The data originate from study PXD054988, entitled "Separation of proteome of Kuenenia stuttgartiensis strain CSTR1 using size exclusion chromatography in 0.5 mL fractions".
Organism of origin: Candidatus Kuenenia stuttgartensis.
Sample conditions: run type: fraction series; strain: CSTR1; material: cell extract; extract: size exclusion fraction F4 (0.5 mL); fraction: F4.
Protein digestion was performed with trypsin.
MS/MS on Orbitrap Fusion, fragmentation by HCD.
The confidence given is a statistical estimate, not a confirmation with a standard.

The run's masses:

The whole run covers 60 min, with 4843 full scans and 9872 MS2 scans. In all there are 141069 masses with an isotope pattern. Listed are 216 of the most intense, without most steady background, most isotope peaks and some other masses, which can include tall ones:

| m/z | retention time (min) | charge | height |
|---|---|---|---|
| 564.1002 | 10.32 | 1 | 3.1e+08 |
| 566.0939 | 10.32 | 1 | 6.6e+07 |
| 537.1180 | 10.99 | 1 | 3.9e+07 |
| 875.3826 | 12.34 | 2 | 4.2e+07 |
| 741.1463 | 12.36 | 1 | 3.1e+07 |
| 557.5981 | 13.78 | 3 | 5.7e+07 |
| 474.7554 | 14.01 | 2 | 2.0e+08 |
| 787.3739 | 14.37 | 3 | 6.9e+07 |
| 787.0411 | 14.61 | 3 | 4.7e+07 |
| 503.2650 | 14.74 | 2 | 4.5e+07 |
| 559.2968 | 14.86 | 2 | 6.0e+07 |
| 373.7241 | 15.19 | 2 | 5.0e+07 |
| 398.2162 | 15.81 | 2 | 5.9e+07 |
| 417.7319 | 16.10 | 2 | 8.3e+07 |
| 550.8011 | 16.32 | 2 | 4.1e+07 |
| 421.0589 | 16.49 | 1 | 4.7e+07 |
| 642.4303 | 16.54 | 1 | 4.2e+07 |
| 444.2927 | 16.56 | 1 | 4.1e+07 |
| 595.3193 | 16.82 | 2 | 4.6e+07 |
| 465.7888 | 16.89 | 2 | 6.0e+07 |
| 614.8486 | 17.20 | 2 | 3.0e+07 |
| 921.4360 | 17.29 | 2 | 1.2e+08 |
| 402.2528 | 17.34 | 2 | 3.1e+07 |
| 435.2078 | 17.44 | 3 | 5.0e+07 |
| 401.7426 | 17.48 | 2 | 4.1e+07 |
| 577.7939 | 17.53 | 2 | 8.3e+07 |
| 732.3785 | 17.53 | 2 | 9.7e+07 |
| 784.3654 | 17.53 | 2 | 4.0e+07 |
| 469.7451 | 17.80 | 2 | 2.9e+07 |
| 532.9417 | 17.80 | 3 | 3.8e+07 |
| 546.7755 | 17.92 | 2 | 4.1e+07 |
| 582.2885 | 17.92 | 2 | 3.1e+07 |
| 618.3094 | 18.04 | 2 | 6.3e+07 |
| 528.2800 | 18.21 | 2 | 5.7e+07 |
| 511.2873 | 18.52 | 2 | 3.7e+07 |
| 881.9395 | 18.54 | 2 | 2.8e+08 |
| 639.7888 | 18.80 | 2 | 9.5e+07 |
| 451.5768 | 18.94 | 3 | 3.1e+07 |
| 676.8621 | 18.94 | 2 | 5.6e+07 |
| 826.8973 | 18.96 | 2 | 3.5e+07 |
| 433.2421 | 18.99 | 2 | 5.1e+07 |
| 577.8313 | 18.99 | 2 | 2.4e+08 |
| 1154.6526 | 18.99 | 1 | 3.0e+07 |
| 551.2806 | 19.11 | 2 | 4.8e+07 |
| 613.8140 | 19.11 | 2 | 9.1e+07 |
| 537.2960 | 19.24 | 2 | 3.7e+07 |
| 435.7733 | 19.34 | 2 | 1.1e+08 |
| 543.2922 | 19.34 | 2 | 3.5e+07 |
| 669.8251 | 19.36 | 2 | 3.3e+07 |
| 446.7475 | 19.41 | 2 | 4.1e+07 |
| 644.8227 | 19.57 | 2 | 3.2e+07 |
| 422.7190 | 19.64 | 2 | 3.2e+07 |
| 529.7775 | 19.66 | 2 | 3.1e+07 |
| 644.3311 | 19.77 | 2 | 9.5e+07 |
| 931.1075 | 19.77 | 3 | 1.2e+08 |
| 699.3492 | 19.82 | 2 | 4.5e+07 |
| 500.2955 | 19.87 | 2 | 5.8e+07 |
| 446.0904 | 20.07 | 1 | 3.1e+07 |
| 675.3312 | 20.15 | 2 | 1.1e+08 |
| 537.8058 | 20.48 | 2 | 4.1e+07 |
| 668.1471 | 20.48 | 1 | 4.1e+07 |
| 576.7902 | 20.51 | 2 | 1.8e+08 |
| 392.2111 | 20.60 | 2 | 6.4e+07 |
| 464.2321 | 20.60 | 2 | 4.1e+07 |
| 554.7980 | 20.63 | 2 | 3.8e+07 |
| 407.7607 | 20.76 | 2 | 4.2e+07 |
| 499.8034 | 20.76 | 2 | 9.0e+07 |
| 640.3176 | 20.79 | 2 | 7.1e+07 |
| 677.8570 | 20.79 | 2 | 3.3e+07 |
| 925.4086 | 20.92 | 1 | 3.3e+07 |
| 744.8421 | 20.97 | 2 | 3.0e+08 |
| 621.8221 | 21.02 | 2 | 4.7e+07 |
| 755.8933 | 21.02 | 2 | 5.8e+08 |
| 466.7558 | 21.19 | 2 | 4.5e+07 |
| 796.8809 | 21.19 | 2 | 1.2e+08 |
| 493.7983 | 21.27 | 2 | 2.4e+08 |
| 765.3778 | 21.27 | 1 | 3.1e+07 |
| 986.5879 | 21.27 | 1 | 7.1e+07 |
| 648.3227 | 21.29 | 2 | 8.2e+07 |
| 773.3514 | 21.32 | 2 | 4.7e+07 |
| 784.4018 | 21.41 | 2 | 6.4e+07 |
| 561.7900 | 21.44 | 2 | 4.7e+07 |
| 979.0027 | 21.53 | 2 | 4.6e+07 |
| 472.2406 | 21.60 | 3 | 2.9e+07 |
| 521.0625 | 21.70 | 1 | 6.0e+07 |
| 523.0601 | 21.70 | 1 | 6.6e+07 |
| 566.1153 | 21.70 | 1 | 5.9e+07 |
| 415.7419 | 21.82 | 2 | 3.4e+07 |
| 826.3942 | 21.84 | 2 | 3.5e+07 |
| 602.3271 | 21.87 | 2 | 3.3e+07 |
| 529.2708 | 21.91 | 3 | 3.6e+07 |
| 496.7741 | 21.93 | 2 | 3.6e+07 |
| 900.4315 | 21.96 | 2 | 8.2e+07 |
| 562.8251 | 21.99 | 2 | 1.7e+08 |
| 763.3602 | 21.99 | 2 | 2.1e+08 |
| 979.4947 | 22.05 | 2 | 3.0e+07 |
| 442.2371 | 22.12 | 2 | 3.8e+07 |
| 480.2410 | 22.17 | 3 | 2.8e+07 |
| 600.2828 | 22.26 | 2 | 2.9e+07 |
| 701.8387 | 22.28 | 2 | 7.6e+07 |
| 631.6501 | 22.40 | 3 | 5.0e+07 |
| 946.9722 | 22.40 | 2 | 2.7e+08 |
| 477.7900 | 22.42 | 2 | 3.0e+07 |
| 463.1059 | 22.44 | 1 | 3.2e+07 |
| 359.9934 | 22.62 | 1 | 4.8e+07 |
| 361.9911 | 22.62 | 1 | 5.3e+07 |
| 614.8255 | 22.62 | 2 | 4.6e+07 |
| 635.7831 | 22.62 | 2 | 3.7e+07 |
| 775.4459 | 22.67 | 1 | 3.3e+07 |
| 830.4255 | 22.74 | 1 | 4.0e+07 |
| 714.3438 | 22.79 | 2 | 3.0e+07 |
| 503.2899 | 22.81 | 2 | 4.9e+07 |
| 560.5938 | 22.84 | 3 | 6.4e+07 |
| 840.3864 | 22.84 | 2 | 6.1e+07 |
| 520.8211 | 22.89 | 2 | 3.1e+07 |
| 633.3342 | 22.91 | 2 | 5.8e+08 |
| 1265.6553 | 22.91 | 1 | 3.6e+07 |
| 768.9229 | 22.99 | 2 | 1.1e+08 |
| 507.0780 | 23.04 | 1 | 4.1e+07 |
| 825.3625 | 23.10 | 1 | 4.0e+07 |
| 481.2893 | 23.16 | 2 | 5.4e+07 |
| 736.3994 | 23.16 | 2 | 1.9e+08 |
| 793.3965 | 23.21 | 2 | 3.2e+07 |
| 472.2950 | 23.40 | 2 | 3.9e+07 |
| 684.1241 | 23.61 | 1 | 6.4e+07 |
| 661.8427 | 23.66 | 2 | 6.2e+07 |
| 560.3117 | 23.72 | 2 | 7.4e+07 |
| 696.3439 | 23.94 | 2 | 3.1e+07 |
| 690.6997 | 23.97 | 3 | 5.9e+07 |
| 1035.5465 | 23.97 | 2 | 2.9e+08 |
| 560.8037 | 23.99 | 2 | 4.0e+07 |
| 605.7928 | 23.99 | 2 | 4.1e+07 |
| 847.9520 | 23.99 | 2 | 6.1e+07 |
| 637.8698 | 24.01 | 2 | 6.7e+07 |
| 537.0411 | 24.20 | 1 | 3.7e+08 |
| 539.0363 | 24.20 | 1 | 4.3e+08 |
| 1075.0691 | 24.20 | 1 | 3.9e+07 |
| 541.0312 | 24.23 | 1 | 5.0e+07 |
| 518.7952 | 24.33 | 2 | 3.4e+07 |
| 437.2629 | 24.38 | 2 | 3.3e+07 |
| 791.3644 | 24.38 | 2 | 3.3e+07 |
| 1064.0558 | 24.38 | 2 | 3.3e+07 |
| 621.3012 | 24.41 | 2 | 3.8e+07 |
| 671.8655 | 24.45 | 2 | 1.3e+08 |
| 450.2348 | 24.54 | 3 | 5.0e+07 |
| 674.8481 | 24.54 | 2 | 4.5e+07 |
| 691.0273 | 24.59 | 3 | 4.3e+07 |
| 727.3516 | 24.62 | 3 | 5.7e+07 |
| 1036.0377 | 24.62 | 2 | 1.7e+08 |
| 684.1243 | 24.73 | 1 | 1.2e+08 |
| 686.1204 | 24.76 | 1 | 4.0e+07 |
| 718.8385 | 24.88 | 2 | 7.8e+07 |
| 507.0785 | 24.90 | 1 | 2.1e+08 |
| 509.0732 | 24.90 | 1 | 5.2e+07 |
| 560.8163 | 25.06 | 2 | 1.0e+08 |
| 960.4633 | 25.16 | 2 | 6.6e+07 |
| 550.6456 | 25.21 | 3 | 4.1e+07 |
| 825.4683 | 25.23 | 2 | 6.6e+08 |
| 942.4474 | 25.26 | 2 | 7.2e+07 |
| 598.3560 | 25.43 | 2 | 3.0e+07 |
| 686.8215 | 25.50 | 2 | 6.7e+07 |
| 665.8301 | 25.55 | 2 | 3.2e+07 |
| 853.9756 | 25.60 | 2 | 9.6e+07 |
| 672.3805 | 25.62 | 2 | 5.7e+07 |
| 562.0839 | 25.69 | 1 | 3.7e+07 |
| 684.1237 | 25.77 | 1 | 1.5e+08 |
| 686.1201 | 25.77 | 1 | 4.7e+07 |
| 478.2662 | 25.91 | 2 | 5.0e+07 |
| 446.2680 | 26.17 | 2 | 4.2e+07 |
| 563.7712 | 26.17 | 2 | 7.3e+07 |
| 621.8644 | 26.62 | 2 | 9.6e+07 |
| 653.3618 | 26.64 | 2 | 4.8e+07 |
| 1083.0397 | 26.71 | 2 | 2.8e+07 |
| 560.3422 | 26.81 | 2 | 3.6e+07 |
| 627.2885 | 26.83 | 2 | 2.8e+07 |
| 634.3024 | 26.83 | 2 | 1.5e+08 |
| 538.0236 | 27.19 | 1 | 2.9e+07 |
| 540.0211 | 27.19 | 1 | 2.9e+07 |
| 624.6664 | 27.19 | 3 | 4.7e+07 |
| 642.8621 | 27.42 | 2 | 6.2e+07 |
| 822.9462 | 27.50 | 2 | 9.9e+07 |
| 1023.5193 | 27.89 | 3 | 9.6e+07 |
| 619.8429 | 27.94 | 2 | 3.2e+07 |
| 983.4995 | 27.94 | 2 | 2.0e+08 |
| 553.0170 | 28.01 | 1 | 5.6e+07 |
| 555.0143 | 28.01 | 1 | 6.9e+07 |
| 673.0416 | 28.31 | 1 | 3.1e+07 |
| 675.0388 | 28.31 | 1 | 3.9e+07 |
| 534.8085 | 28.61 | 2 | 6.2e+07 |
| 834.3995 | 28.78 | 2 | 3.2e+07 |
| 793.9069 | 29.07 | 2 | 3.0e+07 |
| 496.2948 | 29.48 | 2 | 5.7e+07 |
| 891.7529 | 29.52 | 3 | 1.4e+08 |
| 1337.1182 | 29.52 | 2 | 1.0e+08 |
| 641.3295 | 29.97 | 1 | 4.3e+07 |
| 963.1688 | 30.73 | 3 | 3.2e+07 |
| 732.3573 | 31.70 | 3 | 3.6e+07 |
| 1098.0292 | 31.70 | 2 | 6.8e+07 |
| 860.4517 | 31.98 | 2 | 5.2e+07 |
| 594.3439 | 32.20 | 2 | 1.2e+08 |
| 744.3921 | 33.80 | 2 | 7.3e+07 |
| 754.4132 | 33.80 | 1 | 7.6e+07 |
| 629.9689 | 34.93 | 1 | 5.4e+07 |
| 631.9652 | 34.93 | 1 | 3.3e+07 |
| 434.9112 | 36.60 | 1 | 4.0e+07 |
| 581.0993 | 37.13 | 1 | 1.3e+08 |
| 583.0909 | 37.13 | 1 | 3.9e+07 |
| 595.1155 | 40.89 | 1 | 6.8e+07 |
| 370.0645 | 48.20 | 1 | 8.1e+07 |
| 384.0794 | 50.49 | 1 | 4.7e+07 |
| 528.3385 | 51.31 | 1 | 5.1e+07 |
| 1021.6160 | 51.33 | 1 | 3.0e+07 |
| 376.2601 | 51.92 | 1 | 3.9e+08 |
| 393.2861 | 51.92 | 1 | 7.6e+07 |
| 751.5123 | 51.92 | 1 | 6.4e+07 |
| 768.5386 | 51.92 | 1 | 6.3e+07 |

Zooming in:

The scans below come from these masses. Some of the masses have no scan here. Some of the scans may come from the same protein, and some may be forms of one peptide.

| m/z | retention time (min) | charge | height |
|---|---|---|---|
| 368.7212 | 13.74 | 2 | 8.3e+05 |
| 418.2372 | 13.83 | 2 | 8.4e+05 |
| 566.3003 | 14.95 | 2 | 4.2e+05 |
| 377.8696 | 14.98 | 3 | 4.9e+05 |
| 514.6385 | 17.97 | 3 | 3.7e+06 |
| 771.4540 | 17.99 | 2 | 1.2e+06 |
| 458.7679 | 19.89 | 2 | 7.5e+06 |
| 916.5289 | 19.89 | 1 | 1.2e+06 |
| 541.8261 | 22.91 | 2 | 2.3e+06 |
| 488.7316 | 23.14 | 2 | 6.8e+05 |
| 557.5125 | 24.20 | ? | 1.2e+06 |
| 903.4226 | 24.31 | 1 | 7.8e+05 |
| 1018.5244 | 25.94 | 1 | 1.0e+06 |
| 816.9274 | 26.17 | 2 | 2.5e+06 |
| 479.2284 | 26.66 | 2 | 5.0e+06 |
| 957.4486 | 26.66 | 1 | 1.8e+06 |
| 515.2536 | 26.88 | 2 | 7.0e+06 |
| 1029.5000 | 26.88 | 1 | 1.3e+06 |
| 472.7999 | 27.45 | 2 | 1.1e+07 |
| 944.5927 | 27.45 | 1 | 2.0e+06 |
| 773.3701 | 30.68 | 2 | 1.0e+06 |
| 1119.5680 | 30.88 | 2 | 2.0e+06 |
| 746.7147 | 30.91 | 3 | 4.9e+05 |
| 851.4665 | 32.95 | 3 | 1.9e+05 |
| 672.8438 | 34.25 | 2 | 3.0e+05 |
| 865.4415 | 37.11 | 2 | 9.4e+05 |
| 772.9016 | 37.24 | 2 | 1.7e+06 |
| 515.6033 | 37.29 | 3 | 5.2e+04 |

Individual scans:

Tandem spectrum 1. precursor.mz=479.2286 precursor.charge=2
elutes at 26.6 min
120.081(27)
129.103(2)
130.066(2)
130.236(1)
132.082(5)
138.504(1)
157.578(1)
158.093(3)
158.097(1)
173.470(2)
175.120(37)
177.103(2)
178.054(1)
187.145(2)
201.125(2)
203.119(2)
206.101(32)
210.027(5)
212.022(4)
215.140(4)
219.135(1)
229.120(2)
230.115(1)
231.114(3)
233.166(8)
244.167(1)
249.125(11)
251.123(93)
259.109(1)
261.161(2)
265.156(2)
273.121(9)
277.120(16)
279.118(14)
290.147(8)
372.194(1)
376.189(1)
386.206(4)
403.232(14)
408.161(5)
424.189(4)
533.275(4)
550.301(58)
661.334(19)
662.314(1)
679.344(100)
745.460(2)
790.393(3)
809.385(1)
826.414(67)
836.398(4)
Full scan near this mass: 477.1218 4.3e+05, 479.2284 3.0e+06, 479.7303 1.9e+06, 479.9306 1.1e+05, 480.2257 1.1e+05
Ions assigned:
120.081 → Imm-F
158.093 → y1-NH3
175.120 → y1
201.125 → int ID-CO
229.120 → int ID
233.166 → int FI-CO
249.125 → int FE-CO
251.123 → a2
259.109 → int FE-H2O
261.161 → int FI
273.121 → y2-NH3
277.120 → int FE
279.118 → b2
290.147 → y2
376.189 → int FID
386.206 → y3-NH3
403.232 → y3
408.161 → b3
424.189 → int FEF
533.275 → y4-NH3
550.301 → y4
661.334 → y5-H2O
662.314 → y5-NH3
679.344 → y5
809.385 → y6-NH3
826.414 → y6
Proposed peptide: MFEFIDR
Conf.: very high, 99%
Source protein: Large ribosomal subunit protein uL5 (rplE, Q1Q145, Kuenenia stuttgartiensis)

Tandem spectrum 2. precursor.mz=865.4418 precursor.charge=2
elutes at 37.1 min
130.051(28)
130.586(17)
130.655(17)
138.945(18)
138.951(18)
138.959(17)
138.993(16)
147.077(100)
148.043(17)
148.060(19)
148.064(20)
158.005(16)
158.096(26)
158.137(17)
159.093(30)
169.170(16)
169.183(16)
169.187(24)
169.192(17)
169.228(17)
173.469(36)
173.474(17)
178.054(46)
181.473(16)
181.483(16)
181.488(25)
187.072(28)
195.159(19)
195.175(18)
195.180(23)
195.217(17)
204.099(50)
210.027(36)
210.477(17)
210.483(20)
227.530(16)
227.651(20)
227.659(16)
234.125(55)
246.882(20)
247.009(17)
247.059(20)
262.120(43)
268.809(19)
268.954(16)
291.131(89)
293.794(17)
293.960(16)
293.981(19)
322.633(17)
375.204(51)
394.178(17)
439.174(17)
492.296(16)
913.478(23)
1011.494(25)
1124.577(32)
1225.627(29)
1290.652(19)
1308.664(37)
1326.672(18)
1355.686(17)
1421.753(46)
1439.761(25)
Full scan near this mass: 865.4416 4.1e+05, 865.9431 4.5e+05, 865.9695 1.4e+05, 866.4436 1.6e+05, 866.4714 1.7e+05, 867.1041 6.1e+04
Ions assigned:
130.051 → y1-NH3
147.077 → y1
187.072 → y2-NH3
204.099 → y2
234.125 → a2
262.120 → b2
291.131 → y3
375.204 → b3
913.478 → y9
1011.494 → b9
1124.577 → b10
1225.627 → b11
1308.664 → b12-H2O
1326.672 → b12
1355.686 → y13
1421.753 → b13-H2O
1439.761 → b13
Proposed peptide: NFLEEAIGHLTTISGQ
Conf.: very high, 99%
Source protein: Large ribosomal subunit protein uL5 (rplE, Q1Q145, Kuenenia stuttgartiensis)

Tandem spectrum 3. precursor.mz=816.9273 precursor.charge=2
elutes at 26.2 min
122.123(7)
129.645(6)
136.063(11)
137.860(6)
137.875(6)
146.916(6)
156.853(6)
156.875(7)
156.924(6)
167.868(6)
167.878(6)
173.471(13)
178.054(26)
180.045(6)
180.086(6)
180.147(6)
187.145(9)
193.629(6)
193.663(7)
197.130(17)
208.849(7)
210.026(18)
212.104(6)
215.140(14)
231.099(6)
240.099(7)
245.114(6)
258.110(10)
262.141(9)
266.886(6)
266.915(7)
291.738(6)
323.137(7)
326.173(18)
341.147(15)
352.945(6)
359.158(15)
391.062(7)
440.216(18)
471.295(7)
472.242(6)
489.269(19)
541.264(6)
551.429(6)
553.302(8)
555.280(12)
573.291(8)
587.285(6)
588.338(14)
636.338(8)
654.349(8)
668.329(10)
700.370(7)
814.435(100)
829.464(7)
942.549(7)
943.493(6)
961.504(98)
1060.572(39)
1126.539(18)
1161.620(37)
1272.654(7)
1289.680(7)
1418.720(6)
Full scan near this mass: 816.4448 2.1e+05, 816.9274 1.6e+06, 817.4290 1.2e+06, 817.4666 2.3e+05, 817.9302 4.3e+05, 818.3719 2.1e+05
Ions assigned:
187.145 → a2
197.130 → b2-H2O
215.140 → b2
231.099 → int TE
240.099 → int EQ-H2O
245.114 → y2-NH3
258.110 → int EQ
262.141 → y2
326.173 → b3-H2O
341.147 → int TEQ-H2O
359.158 → int TEQ
440.216 → int PEVN
472.242 → b4
489.269 → y4
553.302 → int PEVNI
555.280 → b5-H2O
573.291 → b5
588.338 → y5
636.338 → y11-H2O(2+)
654.349 → b6-H2O
668.329 → int PEVNID
814.435 → y7
943.493 → y8-H2O
961.504 → y8
1060.572 → y9
1161.620 → y10
1272.654 → y11-NH3
1289.680 → y11
1418.720 → y12
Proposed peptide: LTEQTVFPEVNIDK
Conf.: very high, 99%
Source protein: Large ribosomal subunit protein uL5 (rplE, Q1Q145, Kuenenia stuttgartiensis)

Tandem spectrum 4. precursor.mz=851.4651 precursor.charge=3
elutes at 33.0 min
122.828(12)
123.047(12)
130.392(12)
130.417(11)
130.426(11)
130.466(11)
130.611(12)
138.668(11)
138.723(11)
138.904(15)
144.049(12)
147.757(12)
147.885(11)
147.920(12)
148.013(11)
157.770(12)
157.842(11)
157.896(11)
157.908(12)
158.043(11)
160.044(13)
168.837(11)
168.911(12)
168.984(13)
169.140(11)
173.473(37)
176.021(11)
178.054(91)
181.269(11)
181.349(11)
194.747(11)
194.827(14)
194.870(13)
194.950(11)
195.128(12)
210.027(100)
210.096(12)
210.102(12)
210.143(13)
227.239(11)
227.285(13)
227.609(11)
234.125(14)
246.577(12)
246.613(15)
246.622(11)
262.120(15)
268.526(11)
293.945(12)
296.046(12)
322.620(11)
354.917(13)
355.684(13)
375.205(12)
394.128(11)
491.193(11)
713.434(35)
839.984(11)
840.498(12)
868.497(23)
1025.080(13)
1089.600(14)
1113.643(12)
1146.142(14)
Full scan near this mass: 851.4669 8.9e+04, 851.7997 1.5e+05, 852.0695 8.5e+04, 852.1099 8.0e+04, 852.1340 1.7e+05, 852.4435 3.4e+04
Against scan 2, the neutral mass is about 822.50 Da heavier. Shared peaks include scan 2's b2 and b3. Shifted by that mass: that scan's y3 to 1113.643 (y11 here).
Ions assigned:
234.125 → a2
262.120 → b2
375.205 → b3
713.434 → y7
839.984 → y16(2+)
868.497 → y17(2+)
1025.080 → y20(2+)
1089.600 → y21(2+)
1113.643 → y11
1146.142 → y22(2+)
Proposed peptide: NFLEEAIGHLTTISGQKPAVTVAR
Conf.: high, 90%
Source protein: Large ribosomal subunit protein uL5 (rplE, Q1Q145, Kuenenia stuttgartiensis)

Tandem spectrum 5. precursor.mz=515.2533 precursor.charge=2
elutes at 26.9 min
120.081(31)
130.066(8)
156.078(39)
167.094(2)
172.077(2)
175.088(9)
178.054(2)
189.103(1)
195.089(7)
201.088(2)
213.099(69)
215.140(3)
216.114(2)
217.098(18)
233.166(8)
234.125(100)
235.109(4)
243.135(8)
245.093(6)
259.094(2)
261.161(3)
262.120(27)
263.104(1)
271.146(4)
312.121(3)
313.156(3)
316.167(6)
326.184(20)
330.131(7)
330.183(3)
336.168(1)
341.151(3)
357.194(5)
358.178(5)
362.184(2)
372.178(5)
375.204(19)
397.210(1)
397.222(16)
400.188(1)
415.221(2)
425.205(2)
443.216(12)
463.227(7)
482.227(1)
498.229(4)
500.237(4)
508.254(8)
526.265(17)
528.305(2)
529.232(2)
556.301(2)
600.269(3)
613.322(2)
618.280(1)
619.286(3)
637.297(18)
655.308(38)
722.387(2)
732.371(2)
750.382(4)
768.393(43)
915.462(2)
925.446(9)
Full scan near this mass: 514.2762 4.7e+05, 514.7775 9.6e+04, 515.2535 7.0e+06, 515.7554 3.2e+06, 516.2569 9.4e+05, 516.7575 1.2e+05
Relative to scan 2, the neutral mass is about 700.38 Da lighter. Shared peaks include scan 2's b2 and b3. Shifted by that mass: scan 2's y9 to 213.099 (y2 here), y13 to 655.308 (y6 here).
Ions assigned:
120.081 → Imm-F
156.078 → y1
195.089 → y2-H2O
201.088 → int EA
213.099 → y2
215.140 → int LE-CO
233.166 → int FL-CO
234.125 → a2
243.135 → int LE
245.093 → b2-NH3
259.094 → int EE
261.161 → int FL
262.120 → b2
312.121 → int EEA-H2O
326.184 → y3
330.131 → int EEA
357.194 → b3-H2O
358.178 → b3-NH3
372.178 → int LEE
375.204 → b3
397.222 → y4
443.216 → int LEEA
508.254 → y5-H2O
526.265 → y5
637.297 → y6-H2O
655.308 → y6
750.382 → y7-H2O
768.393 → y7
915.462 → y8
Proposed peptide: NFLEEAIGH
Conf.: very high, 99%
Source protein: Large ribosomal subunit protein uL5 (rplE, Q1Q145, Kuenenia stuttgartiensis)

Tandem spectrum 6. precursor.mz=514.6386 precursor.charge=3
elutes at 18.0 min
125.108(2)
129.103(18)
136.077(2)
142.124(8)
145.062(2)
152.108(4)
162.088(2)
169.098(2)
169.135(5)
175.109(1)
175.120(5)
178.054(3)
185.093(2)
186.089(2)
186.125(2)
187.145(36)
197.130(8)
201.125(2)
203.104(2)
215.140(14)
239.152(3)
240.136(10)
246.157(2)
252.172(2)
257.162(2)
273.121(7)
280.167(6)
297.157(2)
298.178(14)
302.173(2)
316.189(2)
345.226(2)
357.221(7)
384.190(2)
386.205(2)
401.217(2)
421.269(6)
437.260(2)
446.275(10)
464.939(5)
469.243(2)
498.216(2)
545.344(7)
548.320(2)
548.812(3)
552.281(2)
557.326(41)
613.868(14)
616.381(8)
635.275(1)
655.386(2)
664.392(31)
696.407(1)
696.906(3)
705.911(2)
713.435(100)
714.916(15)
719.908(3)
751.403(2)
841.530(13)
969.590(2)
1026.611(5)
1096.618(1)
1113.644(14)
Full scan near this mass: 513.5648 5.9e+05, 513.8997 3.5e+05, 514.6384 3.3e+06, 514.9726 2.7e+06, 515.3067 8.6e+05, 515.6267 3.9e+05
Ions assigned:
145.062 → int SG
169.098 → int PA
175.109 → int TT-CO
175.120 → y1
185.093 → int TT-H2O
186.089 → int GQ
187.145 → a2
197.130 → b2-H2O
201.125 → int IS
203.104 → int TT
215.140 → b2
246.157 → y2
257.162 → int QK
273.121 → int SGQ
298.178 → b3-H2O
302.173 → int TIS
316.189 → b3
345.226 → y3
357.221 → y7(2+)
386.205 → int ISGQ
401.217 → int SGQK
421.269 → y8(2+)
446.275 → y4
545.344 → y5
548.320 → y11-H2O(2+)
548.812 → y11-NH3(2+)
557.326 → y11(2+)
613.868 → y12(2+)
616.381 → y6
655.386 → y13-H2O(2+)
664.392 → y13(2+)
696.407 → y7-NH3
705.911 → y14-H2O(2+)
713.435 → y7
714.916 → y14(2+)
841.530 → y8
969.590 → y9
1026.611 → y10
1096.618 → y11-NH3
1113.644 → y11
Proposed peptide: LTTISGQKPAVTVAR
Conf.: very high, 99%
Source protein: Large ribosomal subunit protein uL5 (rplE, Q1Q145, Kuenenia stuttgartiensis)

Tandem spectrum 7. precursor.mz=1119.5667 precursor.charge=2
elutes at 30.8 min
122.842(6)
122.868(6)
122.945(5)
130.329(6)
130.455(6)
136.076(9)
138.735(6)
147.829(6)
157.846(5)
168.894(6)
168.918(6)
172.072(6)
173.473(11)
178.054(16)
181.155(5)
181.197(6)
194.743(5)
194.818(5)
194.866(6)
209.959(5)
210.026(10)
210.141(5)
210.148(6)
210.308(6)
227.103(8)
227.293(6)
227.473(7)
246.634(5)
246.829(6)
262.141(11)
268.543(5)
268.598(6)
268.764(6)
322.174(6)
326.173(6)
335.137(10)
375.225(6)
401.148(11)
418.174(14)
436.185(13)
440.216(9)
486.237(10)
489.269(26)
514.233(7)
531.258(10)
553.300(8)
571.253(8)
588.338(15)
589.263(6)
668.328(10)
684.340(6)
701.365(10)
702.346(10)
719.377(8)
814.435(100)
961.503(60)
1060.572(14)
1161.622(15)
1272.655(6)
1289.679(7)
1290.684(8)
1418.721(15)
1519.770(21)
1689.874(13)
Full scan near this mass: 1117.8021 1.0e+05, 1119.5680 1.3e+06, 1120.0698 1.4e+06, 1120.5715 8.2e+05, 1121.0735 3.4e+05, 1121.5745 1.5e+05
Compared with scan 3, this peptide measures about 605.28 Da heavier. Recurring here: scan 3's y4, y5, y7, y8, y9, y10, y11 and y12.
Ions assigned:
136.076 → Imm-Y
172.072 → b2
227.103 → int PE
262.141 → y2
326.173 → int PEV
335.137 → b3
375.225 → y3
418.174 → b4-H2O
436.185 → b4
440.216 → int PEVN
489.269 → y4
531.258 → b5-H2O
553.300 → int PEVNI
588.338 → y5
589.263 → b6-NH3
668.328 → int PEVNID
701.365 → b7-H2O
702.346 → b7-NH3
719.377 → b7
814.435 → y7
961.503 → y8
1060.572 → y9
1161.622 → y10
1272.655 → y11-NH3
1289.679 → y11
1290.684 → y11 13C
1418.721 → y12
1519.770 → y13
1689.874 → y15
Proposed peptide: GNYTLGLTEQTVFPEVNIDK
Conf.: very high, 99%
Source protein: Large ribosomal subunit protein uL5 (rplE, Q1Q145, Kuenenia stuttgartiensis)

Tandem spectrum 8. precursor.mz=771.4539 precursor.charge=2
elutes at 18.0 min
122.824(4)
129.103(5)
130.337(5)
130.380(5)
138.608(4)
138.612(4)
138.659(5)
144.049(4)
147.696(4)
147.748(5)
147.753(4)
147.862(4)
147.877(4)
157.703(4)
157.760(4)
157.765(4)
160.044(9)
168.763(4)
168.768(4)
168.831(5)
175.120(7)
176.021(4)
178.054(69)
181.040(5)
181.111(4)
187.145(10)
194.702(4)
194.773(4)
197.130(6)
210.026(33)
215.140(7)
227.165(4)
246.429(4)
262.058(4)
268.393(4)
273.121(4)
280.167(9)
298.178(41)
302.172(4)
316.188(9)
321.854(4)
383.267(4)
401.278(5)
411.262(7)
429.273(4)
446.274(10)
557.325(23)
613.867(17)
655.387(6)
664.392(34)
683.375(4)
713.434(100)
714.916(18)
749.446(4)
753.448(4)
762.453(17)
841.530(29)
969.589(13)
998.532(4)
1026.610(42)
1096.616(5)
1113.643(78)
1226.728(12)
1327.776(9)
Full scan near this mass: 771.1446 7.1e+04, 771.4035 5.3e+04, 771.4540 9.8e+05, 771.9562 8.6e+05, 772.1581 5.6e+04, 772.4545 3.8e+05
The same neutral mass as scan 6, in a different charge state and at about the same time. Shared peaks include that scan's y8, y9, y10, y11, y11(2+), y12(2+), y13(2+) and y14(2+).
Ions assigned:
175.120 → y1
187.145 → a2
197.130 → b2-H2O
215.140 → b2
273.121 → int SGQ
298.178 → b3-H2O
302.172 → int TIS
316.188 → b3
401.278 → a4
411.262 → b4-H2O
429.273 → b4
446.274 → y4
557.325 → y11(2+)
613.867 → y12(2+)
655.387 → y13-H2O(2+)
664.392 → y13(2+)
683.375 → b7-H2O
713.434 → y7
714.916 → y14(2+)
762.453 → precursor-H2O(2+)
841.530 → y8
969.589 → y9
1026.610 → y10
1113.643 → y11
1226.728 → y12
1327.776 → y13
Proposed peptide: LTTISGQKPAVTVAR
Conf.: very high, 99%
Source protein: Large ribosomal subunit protein uL5 (rplE, Q1Q145, Kuenenia stuttgartiensis)

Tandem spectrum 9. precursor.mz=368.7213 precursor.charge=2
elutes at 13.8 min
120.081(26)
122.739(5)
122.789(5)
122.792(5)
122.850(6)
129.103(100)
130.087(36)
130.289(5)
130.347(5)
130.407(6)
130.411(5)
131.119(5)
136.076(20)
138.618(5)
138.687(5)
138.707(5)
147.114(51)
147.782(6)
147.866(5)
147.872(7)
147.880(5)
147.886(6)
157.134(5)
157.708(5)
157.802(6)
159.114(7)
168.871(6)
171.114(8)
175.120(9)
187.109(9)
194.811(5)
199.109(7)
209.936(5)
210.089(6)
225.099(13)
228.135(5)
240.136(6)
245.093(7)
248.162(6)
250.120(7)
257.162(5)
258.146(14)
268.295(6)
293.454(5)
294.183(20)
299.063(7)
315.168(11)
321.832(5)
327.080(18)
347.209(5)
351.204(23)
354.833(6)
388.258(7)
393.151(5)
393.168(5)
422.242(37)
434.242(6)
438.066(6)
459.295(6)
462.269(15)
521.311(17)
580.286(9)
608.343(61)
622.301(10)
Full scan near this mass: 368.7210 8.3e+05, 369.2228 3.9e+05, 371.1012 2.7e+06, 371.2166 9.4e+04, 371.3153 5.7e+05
Ions assigned:
120.081 → Imm-F
129.103 → y1-H2O
130.087 → y1-NH3
147.114 → y1
199.109 → b2-NH3
228.135 → int VAG
240.136 → int SVA-H2O
258.146 → int SVA
294.183 → y2
315.168 → int SVAG
351.204 → y3
422.242 → y4
521.311 → y5
608.343 → y6
Proposed peptide: KSVAGFK
Conf.: very high, 99%
Source protein: Large ribosomal subunit protein uL5 (rplE, Q1Q145, Kuenenia stuttgartiensis)

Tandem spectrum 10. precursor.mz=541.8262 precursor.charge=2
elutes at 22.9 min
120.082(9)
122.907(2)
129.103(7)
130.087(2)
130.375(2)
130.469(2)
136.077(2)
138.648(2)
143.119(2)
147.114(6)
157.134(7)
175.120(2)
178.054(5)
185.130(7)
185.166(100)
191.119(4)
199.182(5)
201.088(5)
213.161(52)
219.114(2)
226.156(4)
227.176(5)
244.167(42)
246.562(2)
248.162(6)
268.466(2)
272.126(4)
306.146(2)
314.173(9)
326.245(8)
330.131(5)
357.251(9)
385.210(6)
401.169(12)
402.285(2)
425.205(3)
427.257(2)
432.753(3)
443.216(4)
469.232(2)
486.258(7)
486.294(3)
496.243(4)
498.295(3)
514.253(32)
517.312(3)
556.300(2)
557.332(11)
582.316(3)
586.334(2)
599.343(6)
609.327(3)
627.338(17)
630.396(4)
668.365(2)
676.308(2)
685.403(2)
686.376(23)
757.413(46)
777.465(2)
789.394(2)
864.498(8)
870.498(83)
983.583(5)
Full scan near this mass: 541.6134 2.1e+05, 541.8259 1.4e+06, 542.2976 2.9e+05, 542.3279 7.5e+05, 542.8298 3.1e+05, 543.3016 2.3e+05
Ions assigned:
129.103 → y1-H2O
130.087 → y1-NH3
147.114 → y1
157.134 → int LA-CO
185.130 → int LA
185.166 → a2
199.182 → int IL-CO
201.088 → int AE
213.161 → b2
226.156 → y2-H2O
227.176 → int IL
244.167 → y2
272.126 → int AEA
314.173 → int LAE
326.245 → b3
330.131 → int EAE
357.251 → y3
385.210 → int LAEA
401.169 → int AEAE
427.257 → int ILAE
443.216 → int EAEI
486.294 → y4
557.332 → y5
668.365 → y6-H2O
686.376 → y6
757.413 → y7
870.498 → y8
983.583 → y9
Proposed peptide: VILAEAEIPK
Conf.: very high, 99%
Source protein: Flotillin-like protein FloA (floA, A0A6G7GWM8, Kuenenia stuttgartiensis)

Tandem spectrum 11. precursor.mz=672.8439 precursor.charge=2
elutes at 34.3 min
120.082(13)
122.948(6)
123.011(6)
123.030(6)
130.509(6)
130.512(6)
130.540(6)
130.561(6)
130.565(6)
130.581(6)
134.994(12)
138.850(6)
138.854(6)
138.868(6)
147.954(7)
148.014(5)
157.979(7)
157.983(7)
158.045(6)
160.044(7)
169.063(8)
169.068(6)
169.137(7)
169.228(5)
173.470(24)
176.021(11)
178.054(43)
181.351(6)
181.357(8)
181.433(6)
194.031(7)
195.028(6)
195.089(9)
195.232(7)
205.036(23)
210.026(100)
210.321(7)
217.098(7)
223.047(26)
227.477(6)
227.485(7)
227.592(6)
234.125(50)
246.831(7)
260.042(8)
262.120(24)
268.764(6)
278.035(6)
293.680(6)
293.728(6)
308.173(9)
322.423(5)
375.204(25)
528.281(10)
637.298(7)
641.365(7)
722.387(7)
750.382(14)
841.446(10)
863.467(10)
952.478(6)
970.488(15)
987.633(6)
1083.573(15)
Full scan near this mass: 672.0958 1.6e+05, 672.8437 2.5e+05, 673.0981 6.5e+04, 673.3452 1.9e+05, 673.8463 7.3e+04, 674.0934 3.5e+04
Relative to scan 5, this peptide measures about 315.18 Da heavier. The peaks in common include scan 5's b2 and b3. Moved by the same mass: scan 5's y2 to 528.281 (y5 here), y3 to 641.365 (y6 here), y5 to 841.446 (y8 here), y6 to 970.488 (y9 here), y7 to 1083.573 (y10 here).
Ions assigned:
120.082 → Imm-F
234.125 → a2
262.120 → b2
308.173 → int IGH
375.204 → b3
528.281 → y5
641.365 → y6
841.446 → y8
952.478 → y9-H2O
970.488 → y9
1083.573 → y10
Proposed peptide: NFLEEAIGHLTT
Conf.: high, 85%
Runners-up: none of these (very low, 15%)
Source protein: Large ribosomal subunit protein uL5 (rplE, Q1Q145, Kuenenia stuttgartiensis)

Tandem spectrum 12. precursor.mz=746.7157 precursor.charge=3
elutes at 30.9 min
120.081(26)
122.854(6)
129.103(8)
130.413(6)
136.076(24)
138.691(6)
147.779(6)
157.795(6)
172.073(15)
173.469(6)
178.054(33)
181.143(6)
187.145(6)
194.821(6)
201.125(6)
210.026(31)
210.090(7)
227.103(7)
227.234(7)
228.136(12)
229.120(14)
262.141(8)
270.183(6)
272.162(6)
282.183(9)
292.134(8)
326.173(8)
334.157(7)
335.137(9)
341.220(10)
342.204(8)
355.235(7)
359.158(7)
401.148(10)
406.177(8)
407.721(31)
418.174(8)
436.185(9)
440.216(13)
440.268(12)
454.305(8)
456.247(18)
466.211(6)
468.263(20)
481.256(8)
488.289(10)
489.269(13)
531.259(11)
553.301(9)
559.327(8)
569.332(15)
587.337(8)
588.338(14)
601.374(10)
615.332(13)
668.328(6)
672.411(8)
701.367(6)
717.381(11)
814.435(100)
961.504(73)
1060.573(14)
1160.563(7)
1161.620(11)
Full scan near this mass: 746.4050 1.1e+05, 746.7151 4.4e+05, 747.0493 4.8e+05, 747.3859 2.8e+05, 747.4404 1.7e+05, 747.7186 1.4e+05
The same neutral mass as scan 7, at another charge and at about the same time. Recurring here: scan 7's b4, y2, y4, y5, y7, y8, y9 and y10.
Ions assigned:
120.081 → Imm-F
129.103 → y1-H2O
136.076 → Imm-Y
172.073 → b2
201.125 → int TV
227.103 → int PE
228.136 → int NI
229.120 → int EV
262.141 → y2
272.162 → int TLG
326.173 → int PEV
335.137 → b3
359.158 → int TEQ
407.721 → y7(2+)
418.174 → b4-H2O
436.185 → b4
440.216 → int PEVN
456.247 → int EVNI
481.256 → y8(2+)
489.269 → y4
531.259 → b5-H2O
553.301 → int PEVNI
588.338 → y5
668.328 → int PEVNID
701.367 → b7-H2O
717.381 → y6
814.435 → y7
961.504 → y8
1060.573 → y9
1160.563 → b11-H2O
1161.620 → y10
Proposed peptide: GNYTLGLTEQTVFPEVNIDK
Conf.: very high, 99%
Source protein: Large ribosomal subunit protein uL5 (rplE, Q1Q145, Kuenenia stuttgartiensis)

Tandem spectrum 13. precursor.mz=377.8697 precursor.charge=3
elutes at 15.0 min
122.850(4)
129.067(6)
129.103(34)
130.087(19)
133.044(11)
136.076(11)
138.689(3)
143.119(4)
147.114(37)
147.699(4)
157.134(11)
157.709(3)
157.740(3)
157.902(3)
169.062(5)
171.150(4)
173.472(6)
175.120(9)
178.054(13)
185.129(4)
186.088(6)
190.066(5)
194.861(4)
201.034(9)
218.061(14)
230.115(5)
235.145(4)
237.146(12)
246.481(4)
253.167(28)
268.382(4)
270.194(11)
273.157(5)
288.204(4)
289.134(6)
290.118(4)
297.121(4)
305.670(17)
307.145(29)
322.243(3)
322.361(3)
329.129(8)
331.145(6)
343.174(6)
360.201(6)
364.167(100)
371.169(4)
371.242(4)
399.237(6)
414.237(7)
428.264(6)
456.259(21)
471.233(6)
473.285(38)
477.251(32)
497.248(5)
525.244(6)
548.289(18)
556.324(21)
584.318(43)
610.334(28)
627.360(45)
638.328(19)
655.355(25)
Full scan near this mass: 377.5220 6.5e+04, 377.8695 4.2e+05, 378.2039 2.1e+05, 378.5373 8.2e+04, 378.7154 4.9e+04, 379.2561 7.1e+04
Ions assigned:
129.103 → y1-H2O
130.087 → y1-NH3
133.044 → Imm-C(cam)
147.114 → y1
157.134 → int AI-CO
185.129 → int AI
186.088 → int GQ
190.066 → int GC[+57.0215]-CO
218.061 → int GC[+57.0215]
253.167 → b2-NH3
270.194 → b2
289.134 → y2-H2O
290.118 → y2-NH3
307.145 → y2
331.145 → int IGC[+57.0215]
343.174 → int REG
364.167 → y3
371.242 → a3
399.237 → b3
428.264 → a4
456.259 → b4
471.233 → int REGQ
477.251 → y4
548.289 → y5
556.324 → a5
584.318 → b5
627.360 → a6
638.328 → b6-NH3
655.355 → b6
Proposed peptide: LREGQAIGC[+57.0215]K
Conf.: very high, 99%
Source protein: Large ribosomal subunit protein uL5 (rplE, Q1Q145, Kuenenia stuttgartiensis)

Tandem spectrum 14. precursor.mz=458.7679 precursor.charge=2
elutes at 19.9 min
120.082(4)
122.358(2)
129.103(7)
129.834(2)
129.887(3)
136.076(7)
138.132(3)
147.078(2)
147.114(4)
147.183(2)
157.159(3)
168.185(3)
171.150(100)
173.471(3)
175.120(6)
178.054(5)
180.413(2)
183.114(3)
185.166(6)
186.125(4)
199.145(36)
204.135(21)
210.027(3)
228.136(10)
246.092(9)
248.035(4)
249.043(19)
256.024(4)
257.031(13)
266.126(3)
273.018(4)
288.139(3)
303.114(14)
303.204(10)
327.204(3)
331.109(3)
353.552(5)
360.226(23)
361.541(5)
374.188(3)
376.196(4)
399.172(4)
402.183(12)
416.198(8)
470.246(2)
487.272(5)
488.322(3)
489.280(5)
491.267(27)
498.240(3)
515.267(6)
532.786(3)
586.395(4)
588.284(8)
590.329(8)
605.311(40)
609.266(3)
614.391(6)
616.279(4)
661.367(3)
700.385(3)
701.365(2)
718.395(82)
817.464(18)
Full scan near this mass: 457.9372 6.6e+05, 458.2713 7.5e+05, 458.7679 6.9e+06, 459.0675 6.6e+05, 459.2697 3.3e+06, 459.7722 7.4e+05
Ions assigned:
129.103 → y1-H2O
147.114 → y1
171.150 → a2
186.125 → y2-H2O
199.145 → b2
204.135 → y2
228.136 → int IN
246.092 → int NM
288.139 → int MGV
303.114 → int NMG
303.204 → y3
327.204 → int VIN
360.226 → y4
402.183 → int NMGV
416.198 → int INMG
491.267 → y5
588.284 → y6-NH3
605.311 → y6
701.365 → y7-NH3
718.395 → y7
817.464 → y8
Proposed peptide: VVINMGVGK
Conf.: very high, 99%
Source protein: Large ribosomal subunit protein uL5 (rplE, Q1Q145, Kuenenia stuttgartiensis)

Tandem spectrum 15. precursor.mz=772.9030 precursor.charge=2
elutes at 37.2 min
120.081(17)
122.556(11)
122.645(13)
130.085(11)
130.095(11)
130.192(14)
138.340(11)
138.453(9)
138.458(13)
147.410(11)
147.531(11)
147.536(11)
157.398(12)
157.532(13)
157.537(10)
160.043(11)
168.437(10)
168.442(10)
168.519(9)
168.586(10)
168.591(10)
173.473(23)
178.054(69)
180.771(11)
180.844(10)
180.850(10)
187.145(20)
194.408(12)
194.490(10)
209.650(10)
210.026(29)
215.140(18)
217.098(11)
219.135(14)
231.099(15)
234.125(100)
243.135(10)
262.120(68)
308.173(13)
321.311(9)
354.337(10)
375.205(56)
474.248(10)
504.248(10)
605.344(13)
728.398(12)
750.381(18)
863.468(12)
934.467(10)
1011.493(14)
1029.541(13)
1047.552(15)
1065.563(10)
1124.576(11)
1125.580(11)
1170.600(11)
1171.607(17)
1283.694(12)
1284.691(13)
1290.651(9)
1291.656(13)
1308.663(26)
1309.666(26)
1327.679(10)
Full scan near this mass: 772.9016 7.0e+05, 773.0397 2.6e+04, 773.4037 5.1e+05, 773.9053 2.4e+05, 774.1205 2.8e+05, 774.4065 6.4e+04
Against scan 2, the neutral mass is about 185.08 Da lighter. Shared peaks include that scan's b2, b3, b9 and b10. Shifted by that mass: scan 2's y9 to 728.398 (y7 here), y13 to 1170.600 (y11 here).
Ions assigned:
120.081 → Imm-F
219.135 → y2
234.125 → a2
262.120 → b2
308.173 → int IGH
375.205 → b3
504.248 → b4
728.398 → y7
1011.493 → b9
1124.576 → b10
1125.580 → b10 13C
1170.600 → y11
1283.694 → y12
1284.691 → y12 13C
1308.663 → b12-H2O
1309.666 → b12-H2O 13C
Proposed peptide: NFLEEAIGHLTTIS
Conf.: very high, 99%
Source protein: Large ribosomal subunit protein uL5 (rplE, Q1Q145, Kuenenia stuttgartiensis)

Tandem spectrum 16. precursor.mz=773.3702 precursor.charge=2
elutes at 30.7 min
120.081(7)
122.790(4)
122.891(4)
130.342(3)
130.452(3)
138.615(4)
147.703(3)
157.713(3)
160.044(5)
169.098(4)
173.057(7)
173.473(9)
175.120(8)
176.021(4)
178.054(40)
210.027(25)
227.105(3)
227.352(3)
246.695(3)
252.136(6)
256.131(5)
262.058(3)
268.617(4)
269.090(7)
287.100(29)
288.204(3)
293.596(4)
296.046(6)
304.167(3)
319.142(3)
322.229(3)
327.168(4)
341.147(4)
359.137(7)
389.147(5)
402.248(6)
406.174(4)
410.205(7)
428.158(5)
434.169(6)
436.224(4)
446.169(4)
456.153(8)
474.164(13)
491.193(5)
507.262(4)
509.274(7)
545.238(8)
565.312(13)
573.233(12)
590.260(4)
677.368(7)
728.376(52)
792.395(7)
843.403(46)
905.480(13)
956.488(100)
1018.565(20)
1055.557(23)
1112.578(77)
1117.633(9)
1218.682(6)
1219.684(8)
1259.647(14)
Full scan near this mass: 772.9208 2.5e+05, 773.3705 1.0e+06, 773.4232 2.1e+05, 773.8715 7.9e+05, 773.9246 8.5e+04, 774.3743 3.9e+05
Ions assigned:
120.081 → Imm-F
173.057 → b2
175.120 → y1
269.090 → b3-H2O
287.100 → b3
288.204 → y2
304.167 → int FGV
319.142 → int GNF
402.248 → y3
406.174 → a4
434.169 → b4
474.164 → b5-NH3
491.193 → b5
565.312 → y4
573.233 → b6-NH3
590.260 → b6
728.376 → y5
843.403 → y6
956.488 → y7
1055.557 → y8
1112.578 → y9
1259.647 → y10
Proposed peptide: DGNFGVLDYYNLR
Conf.: very high, 99%
Source protein: Flotillin-like protein FloA (floA, A0A6G7GWM8, Kuenenia stuttgartiensis)
Probable second peptide in the scan: TGPATVIIDGIATGMK (2+, m/z 772.92): b3 256.131, b4 327.168, y4 436.224, y5 507.262, y7 677.368, y8 792.395, y9 905.480, y10 1018.565, y11 1117.633, y12 1218.682

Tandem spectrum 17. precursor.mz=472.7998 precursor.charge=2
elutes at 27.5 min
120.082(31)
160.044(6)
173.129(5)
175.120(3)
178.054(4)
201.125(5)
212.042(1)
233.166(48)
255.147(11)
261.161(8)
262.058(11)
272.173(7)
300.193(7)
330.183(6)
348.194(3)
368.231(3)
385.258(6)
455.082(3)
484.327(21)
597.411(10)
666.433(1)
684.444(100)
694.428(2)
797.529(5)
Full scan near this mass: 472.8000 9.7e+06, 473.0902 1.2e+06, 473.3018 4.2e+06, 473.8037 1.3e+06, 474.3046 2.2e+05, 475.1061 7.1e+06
Ions assigned:
120.082 → Imm-F
173.129 → int IS-CO
175.120 → y1
201.125 → int IS
233.166 → a2
255.147 → y2-NH3
261.161 → b2
272.173 → y2
300.193 → int SIV
330.183 → b3-H2O
348.194 → b3
368.231 → y3-NH3
385.258 → y3
484.327 → y4
597.411 → y5
666.433 → y6-H2O
684.444 → y6
797.529 → y7
Proposed peptide: FISIVLPR
Conf.: very high, 99%
Source protein: Large ribosomal subunit protein uL5 (rplE, Q1Q145, Kuenenia stuttgartiensis)

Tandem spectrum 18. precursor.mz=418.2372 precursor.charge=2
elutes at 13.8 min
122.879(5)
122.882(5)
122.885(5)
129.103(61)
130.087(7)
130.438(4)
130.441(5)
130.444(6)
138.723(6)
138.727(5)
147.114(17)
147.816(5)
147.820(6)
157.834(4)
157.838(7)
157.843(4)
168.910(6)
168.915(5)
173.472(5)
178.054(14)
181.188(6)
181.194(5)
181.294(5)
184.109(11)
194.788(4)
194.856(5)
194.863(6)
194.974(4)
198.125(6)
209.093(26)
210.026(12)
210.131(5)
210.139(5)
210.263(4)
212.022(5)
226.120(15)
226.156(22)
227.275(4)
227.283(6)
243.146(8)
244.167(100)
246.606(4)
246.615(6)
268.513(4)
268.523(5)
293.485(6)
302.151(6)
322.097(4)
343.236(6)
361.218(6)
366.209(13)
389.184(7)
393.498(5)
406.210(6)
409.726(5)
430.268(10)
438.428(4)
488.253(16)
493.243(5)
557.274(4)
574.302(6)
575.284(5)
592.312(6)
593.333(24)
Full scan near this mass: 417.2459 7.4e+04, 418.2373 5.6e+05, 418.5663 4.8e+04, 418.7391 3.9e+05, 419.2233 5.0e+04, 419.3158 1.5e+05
Ions assigned:
129.103 → y1-H2O
130.087 → y1-NH3
147.114 → y1
226.120 → b2-NH3
226.156 → y2-H2O
243.146 → b2
244.167 → y2
343.236 → y3
361.218 → y6(2+)
389.184 → b3-NH3
406.210 → b3
409.726 → precursor-NH3(2+)
430.268 → y4
493.243 → b4
574.302 → b5-H2O
575.284 → b5-NH3
592.312 → b5
593.333 → y5
Proposed peptide: NKYSVPK
Conf.: very high, 99%
Source protein: Large ribosomal subunit protein uL5 (rplE, Q1Q145, Kuenenia stuttgartiensis)

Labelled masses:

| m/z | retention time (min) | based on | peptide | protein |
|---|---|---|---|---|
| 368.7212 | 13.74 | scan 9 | KSVAGFK | rplE |
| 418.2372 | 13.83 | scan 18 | NKYSVPK | rplE |
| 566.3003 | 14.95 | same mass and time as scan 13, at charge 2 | LREGQAIGC[+57.0215]K | rplE |
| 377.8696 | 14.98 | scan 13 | LREGQAIGC[+57.0215]K | rplE |
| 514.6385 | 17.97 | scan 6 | LTTISGQKPAVTVAR | rplE |
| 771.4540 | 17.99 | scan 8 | LTTISGQKPAVTVAR | rplE |
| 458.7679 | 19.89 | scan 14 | VVINMGVGK | rplE |
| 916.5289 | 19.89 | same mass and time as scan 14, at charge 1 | VVINMGVGK | rplE |
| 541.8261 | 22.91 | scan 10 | VILAEAEIPK | floA |
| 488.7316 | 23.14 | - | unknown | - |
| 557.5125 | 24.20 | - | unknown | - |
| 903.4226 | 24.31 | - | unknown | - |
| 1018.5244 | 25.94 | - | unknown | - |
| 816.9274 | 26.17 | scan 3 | LTEQTVFPEVNIDK | rplE |
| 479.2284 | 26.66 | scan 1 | MFEFIDR | rplE |
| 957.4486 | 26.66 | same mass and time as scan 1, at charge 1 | MFEFIDR | rplE |
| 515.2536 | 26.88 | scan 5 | NFLEEAIGH | rplE |
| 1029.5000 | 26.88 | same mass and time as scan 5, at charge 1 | NFLEEAIGH | rplE |
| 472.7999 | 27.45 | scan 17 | FISIVLPR | rplE |
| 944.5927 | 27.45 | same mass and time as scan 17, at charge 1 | FISIVLPR | rplE |
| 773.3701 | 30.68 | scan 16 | DGNFGVLDYYNLR | floA |
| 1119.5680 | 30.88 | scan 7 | GNYTLGLTEQTVFPEVNIDK | rplE |
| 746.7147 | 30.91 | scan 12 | GNYTLGLTEQTVFPEVNIDK | rplE |
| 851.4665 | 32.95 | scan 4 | NFLEEAIGHLTTISGQKPAVTVAR | rplE |
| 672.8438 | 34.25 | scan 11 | NFLEEAIGHLTT | rplE |
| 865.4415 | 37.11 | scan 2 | NFLEEAIGHLTTISGQ | rplE |
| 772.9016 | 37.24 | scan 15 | NFLEEAIGHLTTIS | rplE |
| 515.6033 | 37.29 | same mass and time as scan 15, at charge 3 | NFLEEAIGHLTTIS | rplE |

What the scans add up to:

- Scans 1, 2, 3, 4, 5, 6, 7, 8, 9, 11, 12, 13, 14, 15, 17 and 18: 14 peptides of Large ribosomal subunit protein uL5 (rplE, Q1Q145, Kuenenia stuttgartiensis). These scans cover residues 32-38, 42-50, 56-96, 104-118 and 134-153 of its 188 residues.
- Scans 10 and 16: 2 peptides of Flotillin-like protein FloA (floA, A0A6G7GWM8, Kuenenia stuttgartiensis). These scans cover residues 291-300 and 308-320 of its 343 residues.